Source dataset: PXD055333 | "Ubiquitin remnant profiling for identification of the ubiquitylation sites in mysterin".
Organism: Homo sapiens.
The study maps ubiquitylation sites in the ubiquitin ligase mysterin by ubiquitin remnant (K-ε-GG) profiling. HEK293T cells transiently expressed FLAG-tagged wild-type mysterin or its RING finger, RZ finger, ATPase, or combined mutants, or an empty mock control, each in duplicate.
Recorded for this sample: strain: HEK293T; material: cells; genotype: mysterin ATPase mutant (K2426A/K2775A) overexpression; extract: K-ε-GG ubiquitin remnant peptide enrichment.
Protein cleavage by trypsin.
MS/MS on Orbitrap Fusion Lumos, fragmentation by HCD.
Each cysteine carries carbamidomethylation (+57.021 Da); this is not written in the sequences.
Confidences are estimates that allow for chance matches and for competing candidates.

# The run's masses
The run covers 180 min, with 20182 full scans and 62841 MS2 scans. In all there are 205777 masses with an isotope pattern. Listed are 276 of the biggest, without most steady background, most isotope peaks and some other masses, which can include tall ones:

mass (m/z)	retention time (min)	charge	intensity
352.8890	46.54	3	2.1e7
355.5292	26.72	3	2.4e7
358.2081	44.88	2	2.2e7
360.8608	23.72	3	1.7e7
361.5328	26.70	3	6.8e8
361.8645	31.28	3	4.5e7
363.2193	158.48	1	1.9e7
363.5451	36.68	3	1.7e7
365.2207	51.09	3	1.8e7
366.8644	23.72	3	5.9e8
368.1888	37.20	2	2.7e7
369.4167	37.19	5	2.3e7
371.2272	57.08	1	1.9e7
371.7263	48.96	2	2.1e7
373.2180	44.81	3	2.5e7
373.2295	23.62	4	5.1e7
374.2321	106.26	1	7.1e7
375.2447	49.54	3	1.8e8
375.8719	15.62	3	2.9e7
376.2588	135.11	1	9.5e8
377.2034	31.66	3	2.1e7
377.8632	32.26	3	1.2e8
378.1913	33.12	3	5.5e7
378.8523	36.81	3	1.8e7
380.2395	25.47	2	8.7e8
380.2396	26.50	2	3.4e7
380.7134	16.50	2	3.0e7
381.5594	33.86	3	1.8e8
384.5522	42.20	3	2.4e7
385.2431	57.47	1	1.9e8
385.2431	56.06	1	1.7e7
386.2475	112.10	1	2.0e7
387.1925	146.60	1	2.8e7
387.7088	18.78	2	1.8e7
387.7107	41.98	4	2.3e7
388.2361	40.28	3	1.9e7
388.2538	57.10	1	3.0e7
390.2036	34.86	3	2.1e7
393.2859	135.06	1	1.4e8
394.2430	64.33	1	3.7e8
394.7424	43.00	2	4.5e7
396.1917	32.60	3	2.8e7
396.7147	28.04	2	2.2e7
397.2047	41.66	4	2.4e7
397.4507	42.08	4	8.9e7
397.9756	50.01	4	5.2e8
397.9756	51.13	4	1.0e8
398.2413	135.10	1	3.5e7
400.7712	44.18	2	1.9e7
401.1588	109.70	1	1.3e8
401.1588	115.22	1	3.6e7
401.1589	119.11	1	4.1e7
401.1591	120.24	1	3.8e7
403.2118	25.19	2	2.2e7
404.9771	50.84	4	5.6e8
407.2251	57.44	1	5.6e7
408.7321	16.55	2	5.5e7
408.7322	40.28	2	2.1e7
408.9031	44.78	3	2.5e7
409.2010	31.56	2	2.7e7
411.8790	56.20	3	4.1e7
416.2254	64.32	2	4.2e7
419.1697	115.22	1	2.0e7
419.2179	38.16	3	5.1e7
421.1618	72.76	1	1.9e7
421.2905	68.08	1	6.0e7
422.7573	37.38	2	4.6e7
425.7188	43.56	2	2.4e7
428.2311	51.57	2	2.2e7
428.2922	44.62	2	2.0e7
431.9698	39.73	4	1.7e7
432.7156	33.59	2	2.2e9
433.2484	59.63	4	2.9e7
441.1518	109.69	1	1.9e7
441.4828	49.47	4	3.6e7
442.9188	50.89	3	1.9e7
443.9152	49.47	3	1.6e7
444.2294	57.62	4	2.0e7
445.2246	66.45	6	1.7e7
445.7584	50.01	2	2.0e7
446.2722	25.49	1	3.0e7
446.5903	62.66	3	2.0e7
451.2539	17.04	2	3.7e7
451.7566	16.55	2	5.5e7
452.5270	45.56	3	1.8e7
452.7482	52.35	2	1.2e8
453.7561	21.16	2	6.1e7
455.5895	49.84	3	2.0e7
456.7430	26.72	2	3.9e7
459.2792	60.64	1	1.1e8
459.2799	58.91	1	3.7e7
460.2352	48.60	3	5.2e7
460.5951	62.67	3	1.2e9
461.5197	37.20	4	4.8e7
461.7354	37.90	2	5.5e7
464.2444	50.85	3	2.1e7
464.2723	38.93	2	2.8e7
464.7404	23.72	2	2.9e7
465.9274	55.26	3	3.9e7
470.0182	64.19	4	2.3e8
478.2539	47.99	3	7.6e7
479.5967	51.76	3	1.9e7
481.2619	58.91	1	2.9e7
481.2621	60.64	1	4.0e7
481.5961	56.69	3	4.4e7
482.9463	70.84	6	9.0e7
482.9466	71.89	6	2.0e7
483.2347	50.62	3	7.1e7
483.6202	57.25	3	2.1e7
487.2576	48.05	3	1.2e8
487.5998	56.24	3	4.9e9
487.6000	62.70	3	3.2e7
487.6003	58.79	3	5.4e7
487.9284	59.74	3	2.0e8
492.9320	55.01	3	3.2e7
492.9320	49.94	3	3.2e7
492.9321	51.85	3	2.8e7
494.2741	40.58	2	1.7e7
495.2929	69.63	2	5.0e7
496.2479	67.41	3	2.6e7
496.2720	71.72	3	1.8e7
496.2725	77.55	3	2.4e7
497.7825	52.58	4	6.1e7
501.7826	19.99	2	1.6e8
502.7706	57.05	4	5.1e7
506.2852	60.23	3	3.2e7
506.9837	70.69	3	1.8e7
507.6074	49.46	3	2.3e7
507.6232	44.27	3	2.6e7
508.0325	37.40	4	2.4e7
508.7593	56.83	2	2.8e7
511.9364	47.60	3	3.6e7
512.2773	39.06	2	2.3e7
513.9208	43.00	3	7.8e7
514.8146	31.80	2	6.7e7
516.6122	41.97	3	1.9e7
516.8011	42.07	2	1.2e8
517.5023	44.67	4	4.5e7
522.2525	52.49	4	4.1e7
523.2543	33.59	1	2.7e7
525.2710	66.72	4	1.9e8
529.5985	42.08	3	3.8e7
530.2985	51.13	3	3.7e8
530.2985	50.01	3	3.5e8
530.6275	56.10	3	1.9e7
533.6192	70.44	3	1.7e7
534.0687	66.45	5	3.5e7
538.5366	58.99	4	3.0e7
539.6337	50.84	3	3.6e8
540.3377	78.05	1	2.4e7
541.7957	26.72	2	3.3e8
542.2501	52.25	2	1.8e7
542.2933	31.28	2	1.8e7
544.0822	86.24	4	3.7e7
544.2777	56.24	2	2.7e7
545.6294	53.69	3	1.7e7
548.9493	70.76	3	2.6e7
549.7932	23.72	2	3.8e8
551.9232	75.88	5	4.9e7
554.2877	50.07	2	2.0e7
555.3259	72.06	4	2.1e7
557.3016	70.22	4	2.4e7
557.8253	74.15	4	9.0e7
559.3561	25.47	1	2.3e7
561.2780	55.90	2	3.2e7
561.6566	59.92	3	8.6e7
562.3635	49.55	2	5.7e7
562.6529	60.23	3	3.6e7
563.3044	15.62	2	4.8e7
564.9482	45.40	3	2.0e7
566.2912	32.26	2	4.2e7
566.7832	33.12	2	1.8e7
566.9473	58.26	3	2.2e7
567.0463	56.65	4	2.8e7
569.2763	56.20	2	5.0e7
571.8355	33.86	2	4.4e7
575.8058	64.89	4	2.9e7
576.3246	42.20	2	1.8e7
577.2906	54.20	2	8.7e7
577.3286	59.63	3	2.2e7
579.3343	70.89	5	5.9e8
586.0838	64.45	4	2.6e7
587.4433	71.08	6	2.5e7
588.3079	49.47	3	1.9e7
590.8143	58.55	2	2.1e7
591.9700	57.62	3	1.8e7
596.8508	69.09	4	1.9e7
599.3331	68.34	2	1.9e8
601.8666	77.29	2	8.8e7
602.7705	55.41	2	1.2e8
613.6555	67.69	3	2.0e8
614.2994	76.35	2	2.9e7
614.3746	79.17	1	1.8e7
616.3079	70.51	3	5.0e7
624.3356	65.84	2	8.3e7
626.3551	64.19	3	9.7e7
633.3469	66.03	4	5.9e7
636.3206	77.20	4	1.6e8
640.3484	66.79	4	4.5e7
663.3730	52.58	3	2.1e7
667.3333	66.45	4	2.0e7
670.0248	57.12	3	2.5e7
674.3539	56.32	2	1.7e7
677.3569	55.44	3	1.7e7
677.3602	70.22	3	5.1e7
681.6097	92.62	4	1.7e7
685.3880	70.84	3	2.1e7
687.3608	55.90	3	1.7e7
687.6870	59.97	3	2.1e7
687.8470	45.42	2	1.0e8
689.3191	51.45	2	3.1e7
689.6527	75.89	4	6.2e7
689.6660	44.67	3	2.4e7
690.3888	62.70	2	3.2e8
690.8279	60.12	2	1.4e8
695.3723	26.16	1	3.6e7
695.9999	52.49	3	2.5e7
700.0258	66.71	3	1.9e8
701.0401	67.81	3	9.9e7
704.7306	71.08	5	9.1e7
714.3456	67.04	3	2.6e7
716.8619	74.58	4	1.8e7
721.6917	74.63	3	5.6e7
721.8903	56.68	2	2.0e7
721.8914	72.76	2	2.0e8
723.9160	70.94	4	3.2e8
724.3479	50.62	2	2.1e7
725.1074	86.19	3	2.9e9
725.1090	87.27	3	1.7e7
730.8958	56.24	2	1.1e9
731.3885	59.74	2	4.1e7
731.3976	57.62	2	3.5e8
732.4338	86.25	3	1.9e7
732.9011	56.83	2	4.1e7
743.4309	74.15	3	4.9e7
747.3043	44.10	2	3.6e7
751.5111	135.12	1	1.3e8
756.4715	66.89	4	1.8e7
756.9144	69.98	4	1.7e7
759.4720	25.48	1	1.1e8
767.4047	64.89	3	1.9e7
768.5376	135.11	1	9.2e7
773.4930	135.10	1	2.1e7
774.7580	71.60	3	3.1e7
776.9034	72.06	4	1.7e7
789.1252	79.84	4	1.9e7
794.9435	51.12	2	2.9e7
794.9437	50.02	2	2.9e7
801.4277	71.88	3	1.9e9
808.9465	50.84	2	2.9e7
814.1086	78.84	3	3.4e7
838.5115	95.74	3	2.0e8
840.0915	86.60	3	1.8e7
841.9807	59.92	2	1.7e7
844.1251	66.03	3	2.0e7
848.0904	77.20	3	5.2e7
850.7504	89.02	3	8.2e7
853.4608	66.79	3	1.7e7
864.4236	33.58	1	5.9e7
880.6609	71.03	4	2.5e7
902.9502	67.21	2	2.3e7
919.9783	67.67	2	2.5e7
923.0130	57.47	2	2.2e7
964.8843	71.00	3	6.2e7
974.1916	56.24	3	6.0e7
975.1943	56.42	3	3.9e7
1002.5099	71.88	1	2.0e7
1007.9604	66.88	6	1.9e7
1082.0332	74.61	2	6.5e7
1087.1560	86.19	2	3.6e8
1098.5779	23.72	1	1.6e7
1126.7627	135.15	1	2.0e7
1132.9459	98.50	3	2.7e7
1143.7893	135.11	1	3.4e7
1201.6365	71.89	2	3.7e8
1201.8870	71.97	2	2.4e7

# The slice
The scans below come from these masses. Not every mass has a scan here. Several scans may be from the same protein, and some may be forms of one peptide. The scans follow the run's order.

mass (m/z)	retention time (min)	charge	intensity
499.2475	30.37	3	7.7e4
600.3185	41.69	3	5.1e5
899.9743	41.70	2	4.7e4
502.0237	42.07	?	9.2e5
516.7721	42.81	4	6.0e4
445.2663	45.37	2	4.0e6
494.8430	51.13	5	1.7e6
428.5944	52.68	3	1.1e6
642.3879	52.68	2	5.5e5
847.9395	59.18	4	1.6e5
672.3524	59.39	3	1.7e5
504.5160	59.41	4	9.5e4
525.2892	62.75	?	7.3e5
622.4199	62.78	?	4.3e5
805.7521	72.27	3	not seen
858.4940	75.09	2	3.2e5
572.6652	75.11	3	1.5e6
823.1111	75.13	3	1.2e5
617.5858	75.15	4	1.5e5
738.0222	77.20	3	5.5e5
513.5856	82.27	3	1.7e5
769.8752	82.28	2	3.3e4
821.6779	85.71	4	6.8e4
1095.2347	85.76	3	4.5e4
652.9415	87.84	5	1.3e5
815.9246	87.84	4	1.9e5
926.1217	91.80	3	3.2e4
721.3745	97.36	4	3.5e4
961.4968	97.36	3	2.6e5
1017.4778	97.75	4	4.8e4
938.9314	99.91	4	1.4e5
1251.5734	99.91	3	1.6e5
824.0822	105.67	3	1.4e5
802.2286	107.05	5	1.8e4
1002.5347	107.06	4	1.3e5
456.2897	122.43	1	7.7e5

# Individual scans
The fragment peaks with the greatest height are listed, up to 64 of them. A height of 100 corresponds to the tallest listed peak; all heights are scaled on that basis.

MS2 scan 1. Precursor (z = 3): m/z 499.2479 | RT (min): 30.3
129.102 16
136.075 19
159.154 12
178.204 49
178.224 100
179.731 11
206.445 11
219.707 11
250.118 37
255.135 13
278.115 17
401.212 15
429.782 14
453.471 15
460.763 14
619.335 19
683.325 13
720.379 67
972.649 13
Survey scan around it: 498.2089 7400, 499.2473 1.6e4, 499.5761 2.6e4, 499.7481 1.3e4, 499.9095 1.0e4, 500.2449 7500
Top hit: no peptide assigned

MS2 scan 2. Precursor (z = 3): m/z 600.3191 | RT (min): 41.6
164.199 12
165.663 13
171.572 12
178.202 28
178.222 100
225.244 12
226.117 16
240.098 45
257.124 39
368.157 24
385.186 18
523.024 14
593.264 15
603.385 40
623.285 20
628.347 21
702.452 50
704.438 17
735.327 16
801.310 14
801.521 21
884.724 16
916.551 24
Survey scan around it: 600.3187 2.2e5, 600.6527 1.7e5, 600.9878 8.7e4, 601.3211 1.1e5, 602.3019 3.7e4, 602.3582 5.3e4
Top hit: QQQQQQNDVVK(+114.04)LTK (90%)
Explained peaks:
603.39: y(4)
702.45: y(5)
801.52: y(6)
916.55: y(7)
257.12: b(2)
385.19: b(3)
240.10: b(2)-NH3
368.16: b(3)-NH3
623.29: b(5)-H2O

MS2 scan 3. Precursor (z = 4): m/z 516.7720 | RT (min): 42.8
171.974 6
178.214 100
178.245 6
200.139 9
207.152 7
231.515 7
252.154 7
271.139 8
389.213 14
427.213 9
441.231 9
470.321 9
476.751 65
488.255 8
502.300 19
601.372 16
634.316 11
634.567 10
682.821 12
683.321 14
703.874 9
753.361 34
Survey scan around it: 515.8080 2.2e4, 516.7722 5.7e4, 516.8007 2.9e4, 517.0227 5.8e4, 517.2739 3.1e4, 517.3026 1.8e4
Top hit: RK(+114.04)VCGDSDKGFVVINQK (55%); or RKVCGDSDK(+114.04)GFVVINQK (35%)
Explained peaks (first sequence):
389.21: y(3)
502.30: y(4)
601.37: y(5)
703.87: y(13) 2+
682.82: b(11) 2+
470.32: a(3)
683.32: b(11) 2+ 13C

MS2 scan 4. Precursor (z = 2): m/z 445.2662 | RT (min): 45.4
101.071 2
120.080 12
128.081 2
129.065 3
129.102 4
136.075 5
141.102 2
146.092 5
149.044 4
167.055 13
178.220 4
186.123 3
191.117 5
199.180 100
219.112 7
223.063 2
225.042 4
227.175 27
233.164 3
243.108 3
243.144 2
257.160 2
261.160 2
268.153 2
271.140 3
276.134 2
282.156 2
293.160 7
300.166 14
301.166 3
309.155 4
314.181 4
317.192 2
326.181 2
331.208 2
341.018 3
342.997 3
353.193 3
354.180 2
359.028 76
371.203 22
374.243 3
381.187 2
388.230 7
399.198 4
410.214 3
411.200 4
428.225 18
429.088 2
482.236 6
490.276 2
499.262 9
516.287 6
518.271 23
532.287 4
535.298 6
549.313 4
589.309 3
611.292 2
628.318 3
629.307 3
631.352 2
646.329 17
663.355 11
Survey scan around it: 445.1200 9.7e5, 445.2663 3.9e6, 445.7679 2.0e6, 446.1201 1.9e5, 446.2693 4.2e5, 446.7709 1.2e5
Top hit: no reliable match

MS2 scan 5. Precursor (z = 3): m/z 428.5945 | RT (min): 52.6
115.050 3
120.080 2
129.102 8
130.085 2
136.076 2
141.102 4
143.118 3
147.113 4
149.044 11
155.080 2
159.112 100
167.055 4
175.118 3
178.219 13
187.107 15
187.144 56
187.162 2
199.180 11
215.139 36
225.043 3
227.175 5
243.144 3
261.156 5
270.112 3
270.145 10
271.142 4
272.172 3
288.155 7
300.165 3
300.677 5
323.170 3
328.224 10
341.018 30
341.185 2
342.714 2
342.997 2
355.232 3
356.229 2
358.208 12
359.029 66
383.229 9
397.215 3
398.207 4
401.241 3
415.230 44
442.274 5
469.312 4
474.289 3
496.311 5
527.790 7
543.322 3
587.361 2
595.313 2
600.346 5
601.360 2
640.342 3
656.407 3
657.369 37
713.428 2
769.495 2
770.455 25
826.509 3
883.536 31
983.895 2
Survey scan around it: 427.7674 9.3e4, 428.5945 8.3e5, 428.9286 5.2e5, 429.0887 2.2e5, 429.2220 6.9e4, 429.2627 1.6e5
Top hit: SVTLLIK(+114.04)GPNK (99%)
Explained peaks:
147.11: y(1)
261.16: y(2)
358.21: y(3)
415.23: y(4)
657.37: y(5)
770.46: y(6)
883.54: y(7)
442.27: y(7) 2+
187.11: b(2)
288.16: b(3)
401.24: b(4)
129.10: y(1)-H2O
130.09: y(1)-NH3
243.14: y(2)-H2O
341.19: y(3)-NH3
398.21: y(4)-NH3
640.34: y(5)-NH3
270.15: b(3)-H2O
383.23: b(4)-H2O
496.31: b(5)-H2O
159.11: a(2)
155.08: int. GP
187.14: int. TL-CO
199.18: int. LL-CO
215.14: int. TL
227.18: int. LL
272.17: int. K(+114.04)G-CO
300.17: int. K(+114.04)G
328.22: int. TLL
356.23: int. IK(+114.04)
469.31: int. LIK(+114.04)

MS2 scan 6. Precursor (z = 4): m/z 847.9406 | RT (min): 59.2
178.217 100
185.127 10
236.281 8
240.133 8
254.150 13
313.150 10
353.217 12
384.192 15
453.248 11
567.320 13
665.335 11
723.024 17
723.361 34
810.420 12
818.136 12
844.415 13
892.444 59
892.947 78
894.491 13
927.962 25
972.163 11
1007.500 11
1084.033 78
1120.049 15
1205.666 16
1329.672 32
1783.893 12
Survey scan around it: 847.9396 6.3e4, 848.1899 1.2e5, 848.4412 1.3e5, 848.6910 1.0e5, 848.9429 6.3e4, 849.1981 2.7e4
Top hit: LASVPAGGAVAVSAAPGSAAPAAGSAPAAAEEK(+114.04)KDEK (30%); or LASVPAGGAVAVSAAPGSAAPAAGSAPAAAEEKK(+114.04)DEK (25%); or something unlisted (45%)
Explained peaks (first sequence):
1329.67: y(11)
665.34: y(11) 2+
1783.89: y(17)
892.44: y(17) 2+
927.96: y(18) 2+
1084.03: y(22) 2+
723.02: y(22) 3+
185.13: b(2)
254.15: b(3)-H2O
353.22: b(4)-H2O
240.13: int. AAP
313.15: int. APGS
453.25: int. PAGGAV
723.36: y(22) 3+ 13C
892.95: y(17) 2+ 13C

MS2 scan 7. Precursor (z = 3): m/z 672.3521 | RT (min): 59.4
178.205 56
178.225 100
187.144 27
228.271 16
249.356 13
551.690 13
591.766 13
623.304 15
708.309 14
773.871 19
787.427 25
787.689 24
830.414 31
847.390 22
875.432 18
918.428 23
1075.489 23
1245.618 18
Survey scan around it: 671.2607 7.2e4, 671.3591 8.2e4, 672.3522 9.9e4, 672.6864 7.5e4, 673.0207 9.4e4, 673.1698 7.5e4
Top hit: K(+114.04)ILDSVGIEADDDRLNK (90%)
Explained peaks:
875.43: y(7)
1075.49: y(9)
1245.62: y(11)
623.30: y(11) 2+
773.87: y(14) 2+
830.41: y(15) 2+

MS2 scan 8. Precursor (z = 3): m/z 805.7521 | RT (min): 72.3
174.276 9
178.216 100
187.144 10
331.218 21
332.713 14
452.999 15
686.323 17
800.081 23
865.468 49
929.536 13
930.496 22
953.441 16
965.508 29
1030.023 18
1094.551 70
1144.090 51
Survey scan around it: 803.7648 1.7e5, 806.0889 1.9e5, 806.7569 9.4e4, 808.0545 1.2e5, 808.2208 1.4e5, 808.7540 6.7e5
Top hit: KVEEAEPEEFVVEK(+114.04)VLDRR (90%)
Explained peaks:
331.22: y(2)
865.47: y(13) 2+
965.51: y(15) 2+
1030.02: y(16) 2+
1094.55: y(17) 2+
1144.09: y(18) 2+
686.32: b(6)
800.08: p-NH3 3+

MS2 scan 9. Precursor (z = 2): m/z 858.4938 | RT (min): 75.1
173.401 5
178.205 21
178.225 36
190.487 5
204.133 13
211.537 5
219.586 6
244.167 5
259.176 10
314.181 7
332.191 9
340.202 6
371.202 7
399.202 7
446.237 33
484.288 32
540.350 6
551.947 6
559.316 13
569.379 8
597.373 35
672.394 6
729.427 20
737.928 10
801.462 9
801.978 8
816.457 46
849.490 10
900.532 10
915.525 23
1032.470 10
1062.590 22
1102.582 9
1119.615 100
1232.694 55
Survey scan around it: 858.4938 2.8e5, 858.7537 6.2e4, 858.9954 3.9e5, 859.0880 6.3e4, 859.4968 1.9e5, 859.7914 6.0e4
Top hit: LGAK(+114.04)LGFVSGLINQGK (99%)
Explained peaks:
204.13: y(2)
332.19: y(3)
446.24: y(4)
559.32: y(5)
672.39: y(6)
729.43: y(7)
816.46: y(8)
915.53: y(9)
1062.59: y(10)
1119.62: y(11)
1232.69: y(12)
737.93: y(13) 2+
484.29: b(4)
597.37: b(5)
801.46: b(7)
900.53: b(8)
314.18: y(3)-H2O
1102.58: y(11)-NH3
569.38: a(5)
849.49: p-H2O 2+
371.20: int. GAK(+114.04)

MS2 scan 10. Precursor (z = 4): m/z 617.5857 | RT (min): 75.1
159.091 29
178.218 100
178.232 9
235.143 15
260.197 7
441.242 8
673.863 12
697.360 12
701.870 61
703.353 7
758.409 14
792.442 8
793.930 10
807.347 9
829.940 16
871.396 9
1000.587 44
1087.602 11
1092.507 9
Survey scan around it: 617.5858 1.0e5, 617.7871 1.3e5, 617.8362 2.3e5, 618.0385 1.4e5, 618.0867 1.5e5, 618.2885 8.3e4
Top hit: YVASYLLAALGGNSSPSAKDIK(+114.04)K (50%); or YVASYLLAALGGNSSPSAK(+114.04)DIKK (35%); or something unlisted (15%)
Explained peaks (first sequence):
1000.59: y(8)
1087.60: y(9)
701.87: y(13) 2+
758.41: y(14) 2+
793.93: y(15) 2+
697.36: b(6)
792.44: b(7)-H2O
235.14: a(2)

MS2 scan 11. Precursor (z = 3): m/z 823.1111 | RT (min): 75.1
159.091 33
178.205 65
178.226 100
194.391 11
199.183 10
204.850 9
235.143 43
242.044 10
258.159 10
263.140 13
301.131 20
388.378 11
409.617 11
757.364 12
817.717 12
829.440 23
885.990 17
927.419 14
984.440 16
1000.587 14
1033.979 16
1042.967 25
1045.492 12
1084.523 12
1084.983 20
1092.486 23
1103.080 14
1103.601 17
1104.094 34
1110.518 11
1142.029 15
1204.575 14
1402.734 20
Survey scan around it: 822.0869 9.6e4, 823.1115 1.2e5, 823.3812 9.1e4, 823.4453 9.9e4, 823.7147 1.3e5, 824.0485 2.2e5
Top hit: YVASYLLAALGGNSSPSAKDIK(+114.04)K (30%); or YVASYLLAALGGNSSPSAK(+114.04)DIKK (20%); or YVASYLLAALGGNSSPSAKDIKK(+114.04) (5%); or something unlisted (45%)
Explained peaks (first sequence):
1000.59: y(8)
1402.73: y(13)
829.44: y(16) 2+
885.99: y(17) 2+
1103.08: y(21) 2+
263.14: b(2)
235.14: a(2)

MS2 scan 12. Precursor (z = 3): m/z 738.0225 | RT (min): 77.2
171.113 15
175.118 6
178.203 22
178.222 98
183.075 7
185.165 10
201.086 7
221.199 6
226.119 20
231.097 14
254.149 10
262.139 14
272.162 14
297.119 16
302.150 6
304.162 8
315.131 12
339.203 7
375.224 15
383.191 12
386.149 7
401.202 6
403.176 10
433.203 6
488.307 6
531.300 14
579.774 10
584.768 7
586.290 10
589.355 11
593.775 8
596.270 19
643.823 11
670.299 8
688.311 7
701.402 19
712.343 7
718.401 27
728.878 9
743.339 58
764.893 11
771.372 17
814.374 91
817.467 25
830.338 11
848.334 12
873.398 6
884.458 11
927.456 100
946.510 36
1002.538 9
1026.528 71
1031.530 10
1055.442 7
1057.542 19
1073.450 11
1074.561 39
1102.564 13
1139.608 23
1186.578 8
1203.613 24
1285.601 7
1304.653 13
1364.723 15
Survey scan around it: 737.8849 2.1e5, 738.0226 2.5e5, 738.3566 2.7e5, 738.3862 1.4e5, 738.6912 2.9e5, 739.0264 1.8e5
Top hit: EANMK(+114.04)CPQIVIAFYEER (99%)
Explained peaks:
175.12: y(1)
304.16: y(2)
433.20: y(3)
596.27: y(4)
743.34: y(5)
814.37: y(6)
927.46: y(7)
1026.53: y(8)
1139.61: y(9)
1364.72: y(11)
201.09: b(2)
315.13: b(3)
688.31: b(5)
848.33: b(6)
1073.45: b(8)
593.78: b(9) 2+
1285.60: b(10)
183.08: b(2)-H2O
297.12: b(3)-H2O
670.30: b(5)-H2O
830.34: b(6)-H2O
1055.44: b(8)-H2O
584.77: b(9)-H2O 2+
226.12: int. PQ
339.20: int. PQI
386.15: int. CPQ
403.18: int. K(+114.04)C

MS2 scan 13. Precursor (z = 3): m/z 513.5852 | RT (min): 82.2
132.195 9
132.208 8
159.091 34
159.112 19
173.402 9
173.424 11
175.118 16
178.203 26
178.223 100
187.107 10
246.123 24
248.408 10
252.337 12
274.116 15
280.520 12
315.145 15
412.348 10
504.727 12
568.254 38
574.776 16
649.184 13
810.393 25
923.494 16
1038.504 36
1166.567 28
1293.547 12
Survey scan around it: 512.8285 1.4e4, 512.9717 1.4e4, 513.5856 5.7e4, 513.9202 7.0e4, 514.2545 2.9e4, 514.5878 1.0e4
Top hit: VSWQDLK(+114.04)DFMR (99%)
Explained peaks:
175.12: y(1)
568.25: y(4)
810.39: y(5)
923.49: y(6)
1038.50: y(7)
1166.57: y(8)
187.11: b(2)
574.78: y(8)-H2O 2+
159.11: a(2)
246.12: int. SW-CO
274.12: int. SW
315.15: int. WQ
159.09: Imm-W

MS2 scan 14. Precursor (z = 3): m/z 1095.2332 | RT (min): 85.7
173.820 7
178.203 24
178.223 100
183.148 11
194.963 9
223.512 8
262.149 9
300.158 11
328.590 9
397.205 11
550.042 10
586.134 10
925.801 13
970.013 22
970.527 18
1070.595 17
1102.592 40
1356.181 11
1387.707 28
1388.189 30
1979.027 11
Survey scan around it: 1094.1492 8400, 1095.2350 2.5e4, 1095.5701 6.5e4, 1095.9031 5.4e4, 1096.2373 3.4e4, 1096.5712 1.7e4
Top hit: ADIPLPEGEASPPAPPLK(+114.04)QVLEM(+15.99)QEQLQK (40%); or ADIPLPEGEASPPAPPLKQVLEM(+15.99)QEQLQK(+114.04) (20%); or something unlisted (40%)
Explained peaks (first sequence):
970.01: y(15) 2+
1102.59: y(18) 2+
1387.71: y(24) 2+
300.16: b(3)
397.21: b(4)
1070.60: y(18)-CH4SO 2+

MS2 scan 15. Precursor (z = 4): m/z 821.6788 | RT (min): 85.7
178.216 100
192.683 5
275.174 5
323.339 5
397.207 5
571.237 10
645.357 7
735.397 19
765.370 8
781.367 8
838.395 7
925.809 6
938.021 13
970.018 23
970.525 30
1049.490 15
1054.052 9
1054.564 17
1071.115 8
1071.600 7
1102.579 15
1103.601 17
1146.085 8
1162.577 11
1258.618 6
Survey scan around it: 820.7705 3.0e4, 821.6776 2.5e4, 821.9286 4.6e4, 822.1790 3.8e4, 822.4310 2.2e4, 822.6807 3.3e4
Top hit: ADIPLPEGEASPPAPPLK(+114.04)QVLEM(+15.99)QEQLQK (90%)
Explained peaks:
275.17: y(2)
645.36: y(5)
1049.49: y(8)
1162.58: y(9)
970.02: y(15) 2+
1054.05: y(17) 2+
1102.58: y(18) 2+
735.40: y(18) 3+
1146.09: y(19) 2+
397.21: b(4)
938.02: y(15)-CH4SO 2+
571.24: int. PEGEAS
970.53: y(15) 2+ 13C

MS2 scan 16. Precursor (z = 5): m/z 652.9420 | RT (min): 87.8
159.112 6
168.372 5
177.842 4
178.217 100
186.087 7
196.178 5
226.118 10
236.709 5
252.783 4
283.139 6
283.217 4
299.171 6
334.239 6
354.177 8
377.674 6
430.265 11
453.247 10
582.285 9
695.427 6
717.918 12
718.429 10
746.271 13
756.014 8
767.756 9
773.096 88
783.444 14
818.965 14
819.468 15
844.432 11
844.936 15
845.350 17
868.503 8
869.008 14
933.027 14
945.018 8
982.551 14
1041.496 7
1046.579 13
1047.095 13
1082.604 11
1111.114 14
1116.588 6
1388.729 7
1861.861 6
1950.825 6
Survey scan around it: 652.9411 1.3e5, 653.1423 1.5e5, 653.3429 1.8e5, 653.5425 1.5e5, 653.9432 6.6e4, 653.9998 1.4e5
Top hit: NAIDDGCVVPGAGAVEVAMAEALIK(+114.04)HKPSVK (70%); or NAIDDGCVVPGAGAVEVAMAEALIKHK(+114.04)PSVK (15%); or something unlisted (15%)
Explained peaks (first sequence):
430.27: y(4)
695.43: y(6)
717.92: y(12) 2+
783.44: y(13) 2+
818.97: y(14) 2+
868.50: y(15) 2+
933.03: y(16) 2+
982.55: y(17) 2+
1046.58: y(19) 2+
773.10: y(22) 3+
186.09: b(2)
299.17: b(3)
746.27: b(7)
845.35: b(8)
226.12: int. PGA
283.14: int. PGAG
354.18: int. PGAGA
453.25: int. PGAGAV
819.47: y(14) 2+ 13C
869.01: y(15) 2+ 13C

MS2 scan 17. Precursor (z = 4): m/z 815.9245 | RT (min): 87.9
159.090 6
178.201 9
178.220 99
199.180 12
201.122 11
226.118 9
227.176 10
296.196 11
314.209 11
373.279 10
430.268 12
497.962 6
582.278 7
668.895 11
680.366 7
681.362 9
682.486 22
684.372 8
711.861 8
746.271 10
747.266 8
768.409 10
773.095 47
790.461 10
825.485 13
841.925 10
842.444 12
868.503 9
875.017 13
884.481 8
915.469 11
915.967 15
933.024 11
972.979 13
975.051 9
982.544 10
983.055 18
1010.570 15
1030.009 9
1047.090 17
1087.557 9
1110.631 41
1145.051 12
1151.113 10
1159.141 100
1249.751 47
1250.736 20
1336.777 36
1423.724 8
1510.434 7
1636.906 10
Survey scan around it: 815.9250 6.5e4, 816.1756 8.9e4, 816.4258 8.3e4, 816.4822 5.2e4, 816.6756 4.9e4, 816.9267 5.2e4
Top hit: NAIDDGCVVPGAGAVEVAMAEALIKHK(+114.04)PSVK (45%); or NAIDDGCVVPGAGAVEVAMAEALIK(+114.04)HKPSVK (40%); or something unlisted (15%)
Explained peaks (first sequence):
430.27: y(4)
1636.91: y(14)
868.50: y(15) 2+
933.02: y(16) 2+
982.54: y(17) 2+
1110.63: y(21) 2+
1159.14: y(22) 2+
773.10: y(22) 3+
746.27: b(7)
226.12: int. PGA
296.20: int. VVP

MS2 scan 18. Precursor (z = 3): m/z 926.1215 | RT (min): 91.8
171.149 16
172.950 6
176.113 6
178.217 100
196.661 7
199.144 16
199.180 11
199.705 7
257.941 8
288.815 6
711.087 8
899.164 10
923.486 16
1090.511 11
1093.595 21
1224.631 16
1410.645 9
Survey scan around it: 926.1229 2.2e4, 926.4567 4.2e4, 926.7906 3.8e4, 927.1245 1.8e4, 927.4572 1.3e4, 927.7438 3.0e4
Top hit: VVETEDAYK(+114.04)FAGQMGIQLFETSAK (60%); or something unlisted (40%)
Explained peaks:
923.49: y(8)
1093.60: y(10)
1224.63: y(11)
199.14: b(2)
171.15: a(2)

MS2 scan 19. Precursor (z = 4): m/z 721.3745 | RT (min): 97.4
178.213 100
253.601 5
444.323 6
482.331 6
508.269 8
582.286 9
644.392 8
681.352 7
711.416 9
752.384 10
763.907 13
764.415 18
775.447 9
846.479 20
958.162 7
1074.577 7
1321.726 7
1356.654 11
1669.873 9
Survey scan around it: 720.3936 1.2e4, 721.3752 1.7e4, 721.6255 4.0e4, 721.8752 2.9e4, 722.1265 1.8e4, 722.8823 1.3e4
Top hit: AVK(+114.04)NAIDDGCVVPGAGAVEVAMAEALIK (90%)
Explained peaks:
444.32: y(4)
644.39: y(6)
775.45: y(7)
846.48: y(8)
1074.58: y(10)
763.91: y(16) 2+
711.42: b(6)
1356.65: b(12)
764.42: y(16) 2+ 13C

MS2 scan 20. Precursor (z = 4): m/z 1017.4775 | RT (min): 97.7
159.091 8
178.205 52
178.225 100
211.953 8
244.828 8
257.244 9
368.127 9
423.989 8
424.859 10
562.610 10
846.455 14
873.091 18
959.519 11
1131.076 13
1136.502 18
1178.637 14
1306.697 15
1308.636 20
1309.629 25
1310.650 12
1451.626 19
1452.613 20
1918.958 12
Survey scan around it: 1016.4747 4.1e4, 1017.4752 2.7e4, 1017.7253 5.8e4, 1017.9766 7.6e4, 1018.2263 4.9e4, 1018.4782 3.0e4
Top hit: WKGFTDADNTWEPEENLDCPELIEAFLNSQK(+114.04)AGK (60%); or something unlisted (40%)
Explained peaks:
846.46: y(7)
959.52: y(8)
1306.70: y(11)
1918.96: y(16)
1131.08: y(19) 2+
1308.64: y(22) 2+
1136.50: b(10)
1451.63: b(12)
159.09: Imm-W

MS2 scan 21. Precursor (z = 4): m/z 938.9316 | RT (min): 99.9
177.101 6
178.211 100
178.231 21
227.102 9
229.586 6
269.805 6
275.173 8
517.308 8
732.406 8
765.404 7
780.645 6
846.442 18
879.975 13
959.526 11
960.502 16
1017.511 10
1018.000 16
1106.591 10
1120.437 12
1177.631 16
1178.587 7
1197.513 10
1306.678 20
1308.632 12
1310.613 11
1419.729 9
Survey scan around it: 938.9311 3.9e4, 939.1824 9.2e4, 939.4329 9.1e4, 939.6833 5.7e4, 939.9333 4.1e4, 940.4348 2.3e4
Top hit: GFTDADNTWEPEENLDCPELIEAFLNSQK(+114.04)AGK (90%)
Explained peaks:
275.17: y(3)
517.31: y(4)
732.41: y(6)
846.44: y(7)
959.53: y(8)
1106.59: y(9)
1177.63: y(10)
1306.68: y(11)
879.98: y(15) 2+
1017.51: y(17) 2+
1308.63: y(22) 2+
1120.44: b(10)-NH3
177.10: a(2)
227.10: int. EP

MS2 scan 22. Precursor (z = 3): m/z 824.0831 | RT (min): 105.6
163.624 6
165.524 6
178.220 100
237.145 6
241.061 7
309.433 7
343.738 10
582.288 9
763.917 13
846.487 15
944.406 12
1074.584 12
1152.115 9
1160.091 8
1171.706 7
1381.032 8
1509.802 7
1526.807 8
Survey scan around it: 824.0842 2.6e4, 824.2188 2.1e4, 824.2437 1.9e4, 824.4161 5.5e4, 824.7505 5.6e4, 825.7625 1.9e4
Relative to scan 19, this peptide measures about 412.24 Da lighter. Recurring here: scan 19's y(8), y(10) and y(16) 2+. Shifted by that mass: scan 19's b(12) to 944.41 (b(9) here).
Top hit: NAIDDGCVVPGAGAVEVAMAEALIK (60%); or something unlisted (40%)
Explained peaks:
846.49: y(8)
1074.58: y(10)
1526.81: y(16)
763.92: y(16) 2+
944.41: b(9)
1509.80: y(16)-NH3

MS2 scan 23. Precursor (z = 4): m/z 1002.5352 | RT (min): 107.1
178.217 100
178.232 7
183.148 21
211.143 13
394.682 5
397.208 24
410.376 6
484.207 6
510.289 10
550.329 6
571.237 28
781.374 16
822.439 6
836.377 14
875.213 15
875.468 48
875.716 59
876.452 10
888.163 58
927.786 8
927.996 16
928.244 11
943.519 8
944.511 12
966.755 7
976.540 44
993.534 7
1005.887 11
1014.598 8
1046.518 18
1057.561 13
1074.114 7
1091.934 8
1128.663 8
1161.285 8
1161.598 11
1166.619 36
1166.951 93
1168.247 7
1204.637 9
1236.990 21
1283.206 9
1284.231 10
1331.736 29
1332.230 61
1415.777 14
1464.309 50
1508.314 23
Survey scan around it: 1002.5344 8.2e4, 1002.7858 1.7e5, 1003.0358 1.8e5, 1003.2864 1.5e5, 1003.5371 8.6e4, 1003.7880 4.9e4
Against scan 15, this peptide measures about 723.43 Da heavier. Recurring here: that scan's b(4). Shifted by that mass, divided by the ion's charge: that scan's y(15) 2+ to 1331.74 (y(21) 2+ here), y(17) 2+ to 1415.78 (y(23) 2+ here), y(18) 2+ to 1464.31 (y(24) 2+ here), y(18) 3+ to 976.54 (y(24) 3+ here).
Top hit: ADIPLPEGEASPPAPPLK(+114.04)QVLEMQEQLQKLEVELR (90%)
Explained peaks:
1014.60: y(8)
822.44: y(13) 2+
943.52: y(15) 2+
1283.21: y(20) 2+
1331.74: y(21) 2+
888.16: y(21) 3+
1415.78: y(23) 2+
1464.31: y(24) 2+
976.54: y(24) 3+
1166.62: y(30) 3+
397.21: b(4)
510.29: b(5)
484.21: int. PEGEA
571.24: int. PEGEAS
1166.95: y(30) 3+ 13C
1332.23: y(21) 2+ 13C

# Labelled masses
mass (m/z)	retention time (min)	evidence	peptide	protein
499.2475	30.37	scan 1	unknown	-
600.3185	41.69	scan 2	QQQQQQNDVVK(+114.04)LTK	RAB35
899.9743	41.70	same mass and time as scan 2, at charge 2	QQQQQQNDVVK(+114.04)LTK	RAB35
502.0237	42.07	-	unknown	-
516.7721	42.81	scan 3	RK(+114.04)VCGDSDKGFVVINQK (site uncertain)	CCT6A
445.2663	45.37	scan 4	unknown	-
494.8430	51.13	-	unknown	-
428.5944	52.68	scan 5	SVTLLIK(+114.04)GPNK	CCT6A
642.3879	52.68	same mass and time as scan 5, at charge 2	SVTLLIK(+114.04)GPNK	CCT6A
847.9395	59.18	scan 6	LASVPAGGAVAVSAAPGSAAPAAGSAPAAAEEK(+114.04)KDEK (only a guess)	RPLP2, if the peptide is right
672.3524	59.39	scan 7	K(+114.04)ILDSVGIEADDDRLNK	RPLP2
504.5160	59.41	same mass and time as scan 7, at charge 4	K(+114.04)ILDSVGIEADDDRLNK	RPLP2
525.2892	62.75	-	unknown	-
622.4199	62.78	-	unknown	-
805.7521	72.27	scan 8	KVEEAEPEEFVVEK(+114.04)VLDRR	CBX3
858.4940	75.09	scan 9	LGAK(+114.04)LGFVSGLINQGK	ATP6V0A2
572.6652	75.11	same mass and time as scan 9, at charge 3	LGAK(+114.04)LGFVSGLINQGK	ATP6V0A2
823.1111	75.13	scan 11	YVASYLLAALGGNSSPSAKDIK(+114.04)K (only a guess)	RPLP2, if the peptide is right
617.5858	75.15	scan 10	YVASYLLAALGGNSSPSAKDIK(+114.04)K (site uncertain)	RPLP2
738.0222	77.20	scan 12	EANMK(+114.04)CPQIVIAFYEER	CBX3
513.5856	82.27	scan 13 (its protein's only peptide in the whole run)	VSWQDLK(+114.04)DFMR	SRSF5 (rests on one peptide)
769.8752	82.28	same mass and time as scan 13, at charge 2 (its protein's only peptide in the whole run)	VSWQDLK(+114.04)DFMR	SRSF5 (rests on one peptide)
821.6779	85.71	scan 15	ADIPLPEGEASPPAPPLK(+114.04)QVLEM(+15.99)QEQLQK	ATP6V0A2
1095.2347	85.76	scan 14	ADIPLPEGEASPPAPPLK(+114.04)QVLEM(+15.99)QEQLQK (only a guess)	ATP6V0A2, if the peptide is right
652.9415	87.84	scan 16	NAIDDGCVVPGAGAVEVAMAEALIK(+114.04)HKPSVK (site uncertain)	CCT6A
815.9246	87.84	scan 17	NAIDDGCVVPGAGAVEVAMAEALIKHK(+114.04)PSVK (site uncertain)	CCT6A
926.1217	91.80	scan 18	VVETEDAYK(+114.04)FAGQMGIQLFETSAK (uncertain)	RAB35, if the peptide is right
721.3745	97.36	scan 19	AVK(+114.04)NAIDDGCVVPGAGAVEVAMAEALIK	CCT6A
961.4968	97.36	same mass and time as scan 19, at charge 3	AVK(+114.04)NAIDDGCVVPGAGAVEVAMAEALIK	CCT6A
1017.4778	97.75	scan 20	WKGFTDADNTWEPEENLDCPELIEAFLNSQK(+114.04)AGK (uncertain)	CBX3, if the peptide is right
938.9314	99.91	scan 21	GFTDADNTWEPEENLDCPELIEAFLNSQK(+114.04)AGK	CBX3
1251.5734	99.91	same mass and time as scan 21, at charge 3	GFTDADNTWEPEENLDCPELIEAFLNSQK(+114.04)AGK	CBX3
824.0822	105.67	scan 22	NAIDDGCVVPGAGAVEVAMAEALIK (uncertain)	CCT6A, if the peptide is right
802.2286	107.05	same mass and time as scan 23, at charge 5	ADIPLPEGEASPPAPPLK(+114.04)QVLEMQEQLQKLEVELR	ATP6V0A2
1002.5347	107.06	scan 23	ADIPLPEGEASPPAPPLK(+114.04)QVLEMQEQLQKLEVELR	ATP6V0A2
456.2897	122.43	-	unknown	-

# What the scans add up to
- Scans 3, 5, 16, 17 and 19: 4 peptides of T-complex protein 1 subunit zeta (CCT6A, P40227). These scans cover residues 279-295, 371-381 and 397-430 of its 531 residues. Scan 22 may belong here too.
- Scans 7 and 10: 2 peptides of Large ribosomal subunit protein P2 (RPLP2, P05387). These scans cover residues 3-41 of its 115 residues. Scans 6 and 11 may belong here too.
- Scans 8, 12 and 21: 3 peptides of Chromobox protein homolog 3 (CBX3, Q13185). These scans cover residues 21-39, 53-84 and 155-171 of its 183 residues. Scan 20 may belong here too.
- Scans 9, 15 and 23: 3 peptides of V-type proton ATPase 116 kDa subunit a 2 (ATP6V0A2, Q9Y487). These scans cover residues 75-109 and 169-184 of its 856 residues. Scan 14 may belong here too.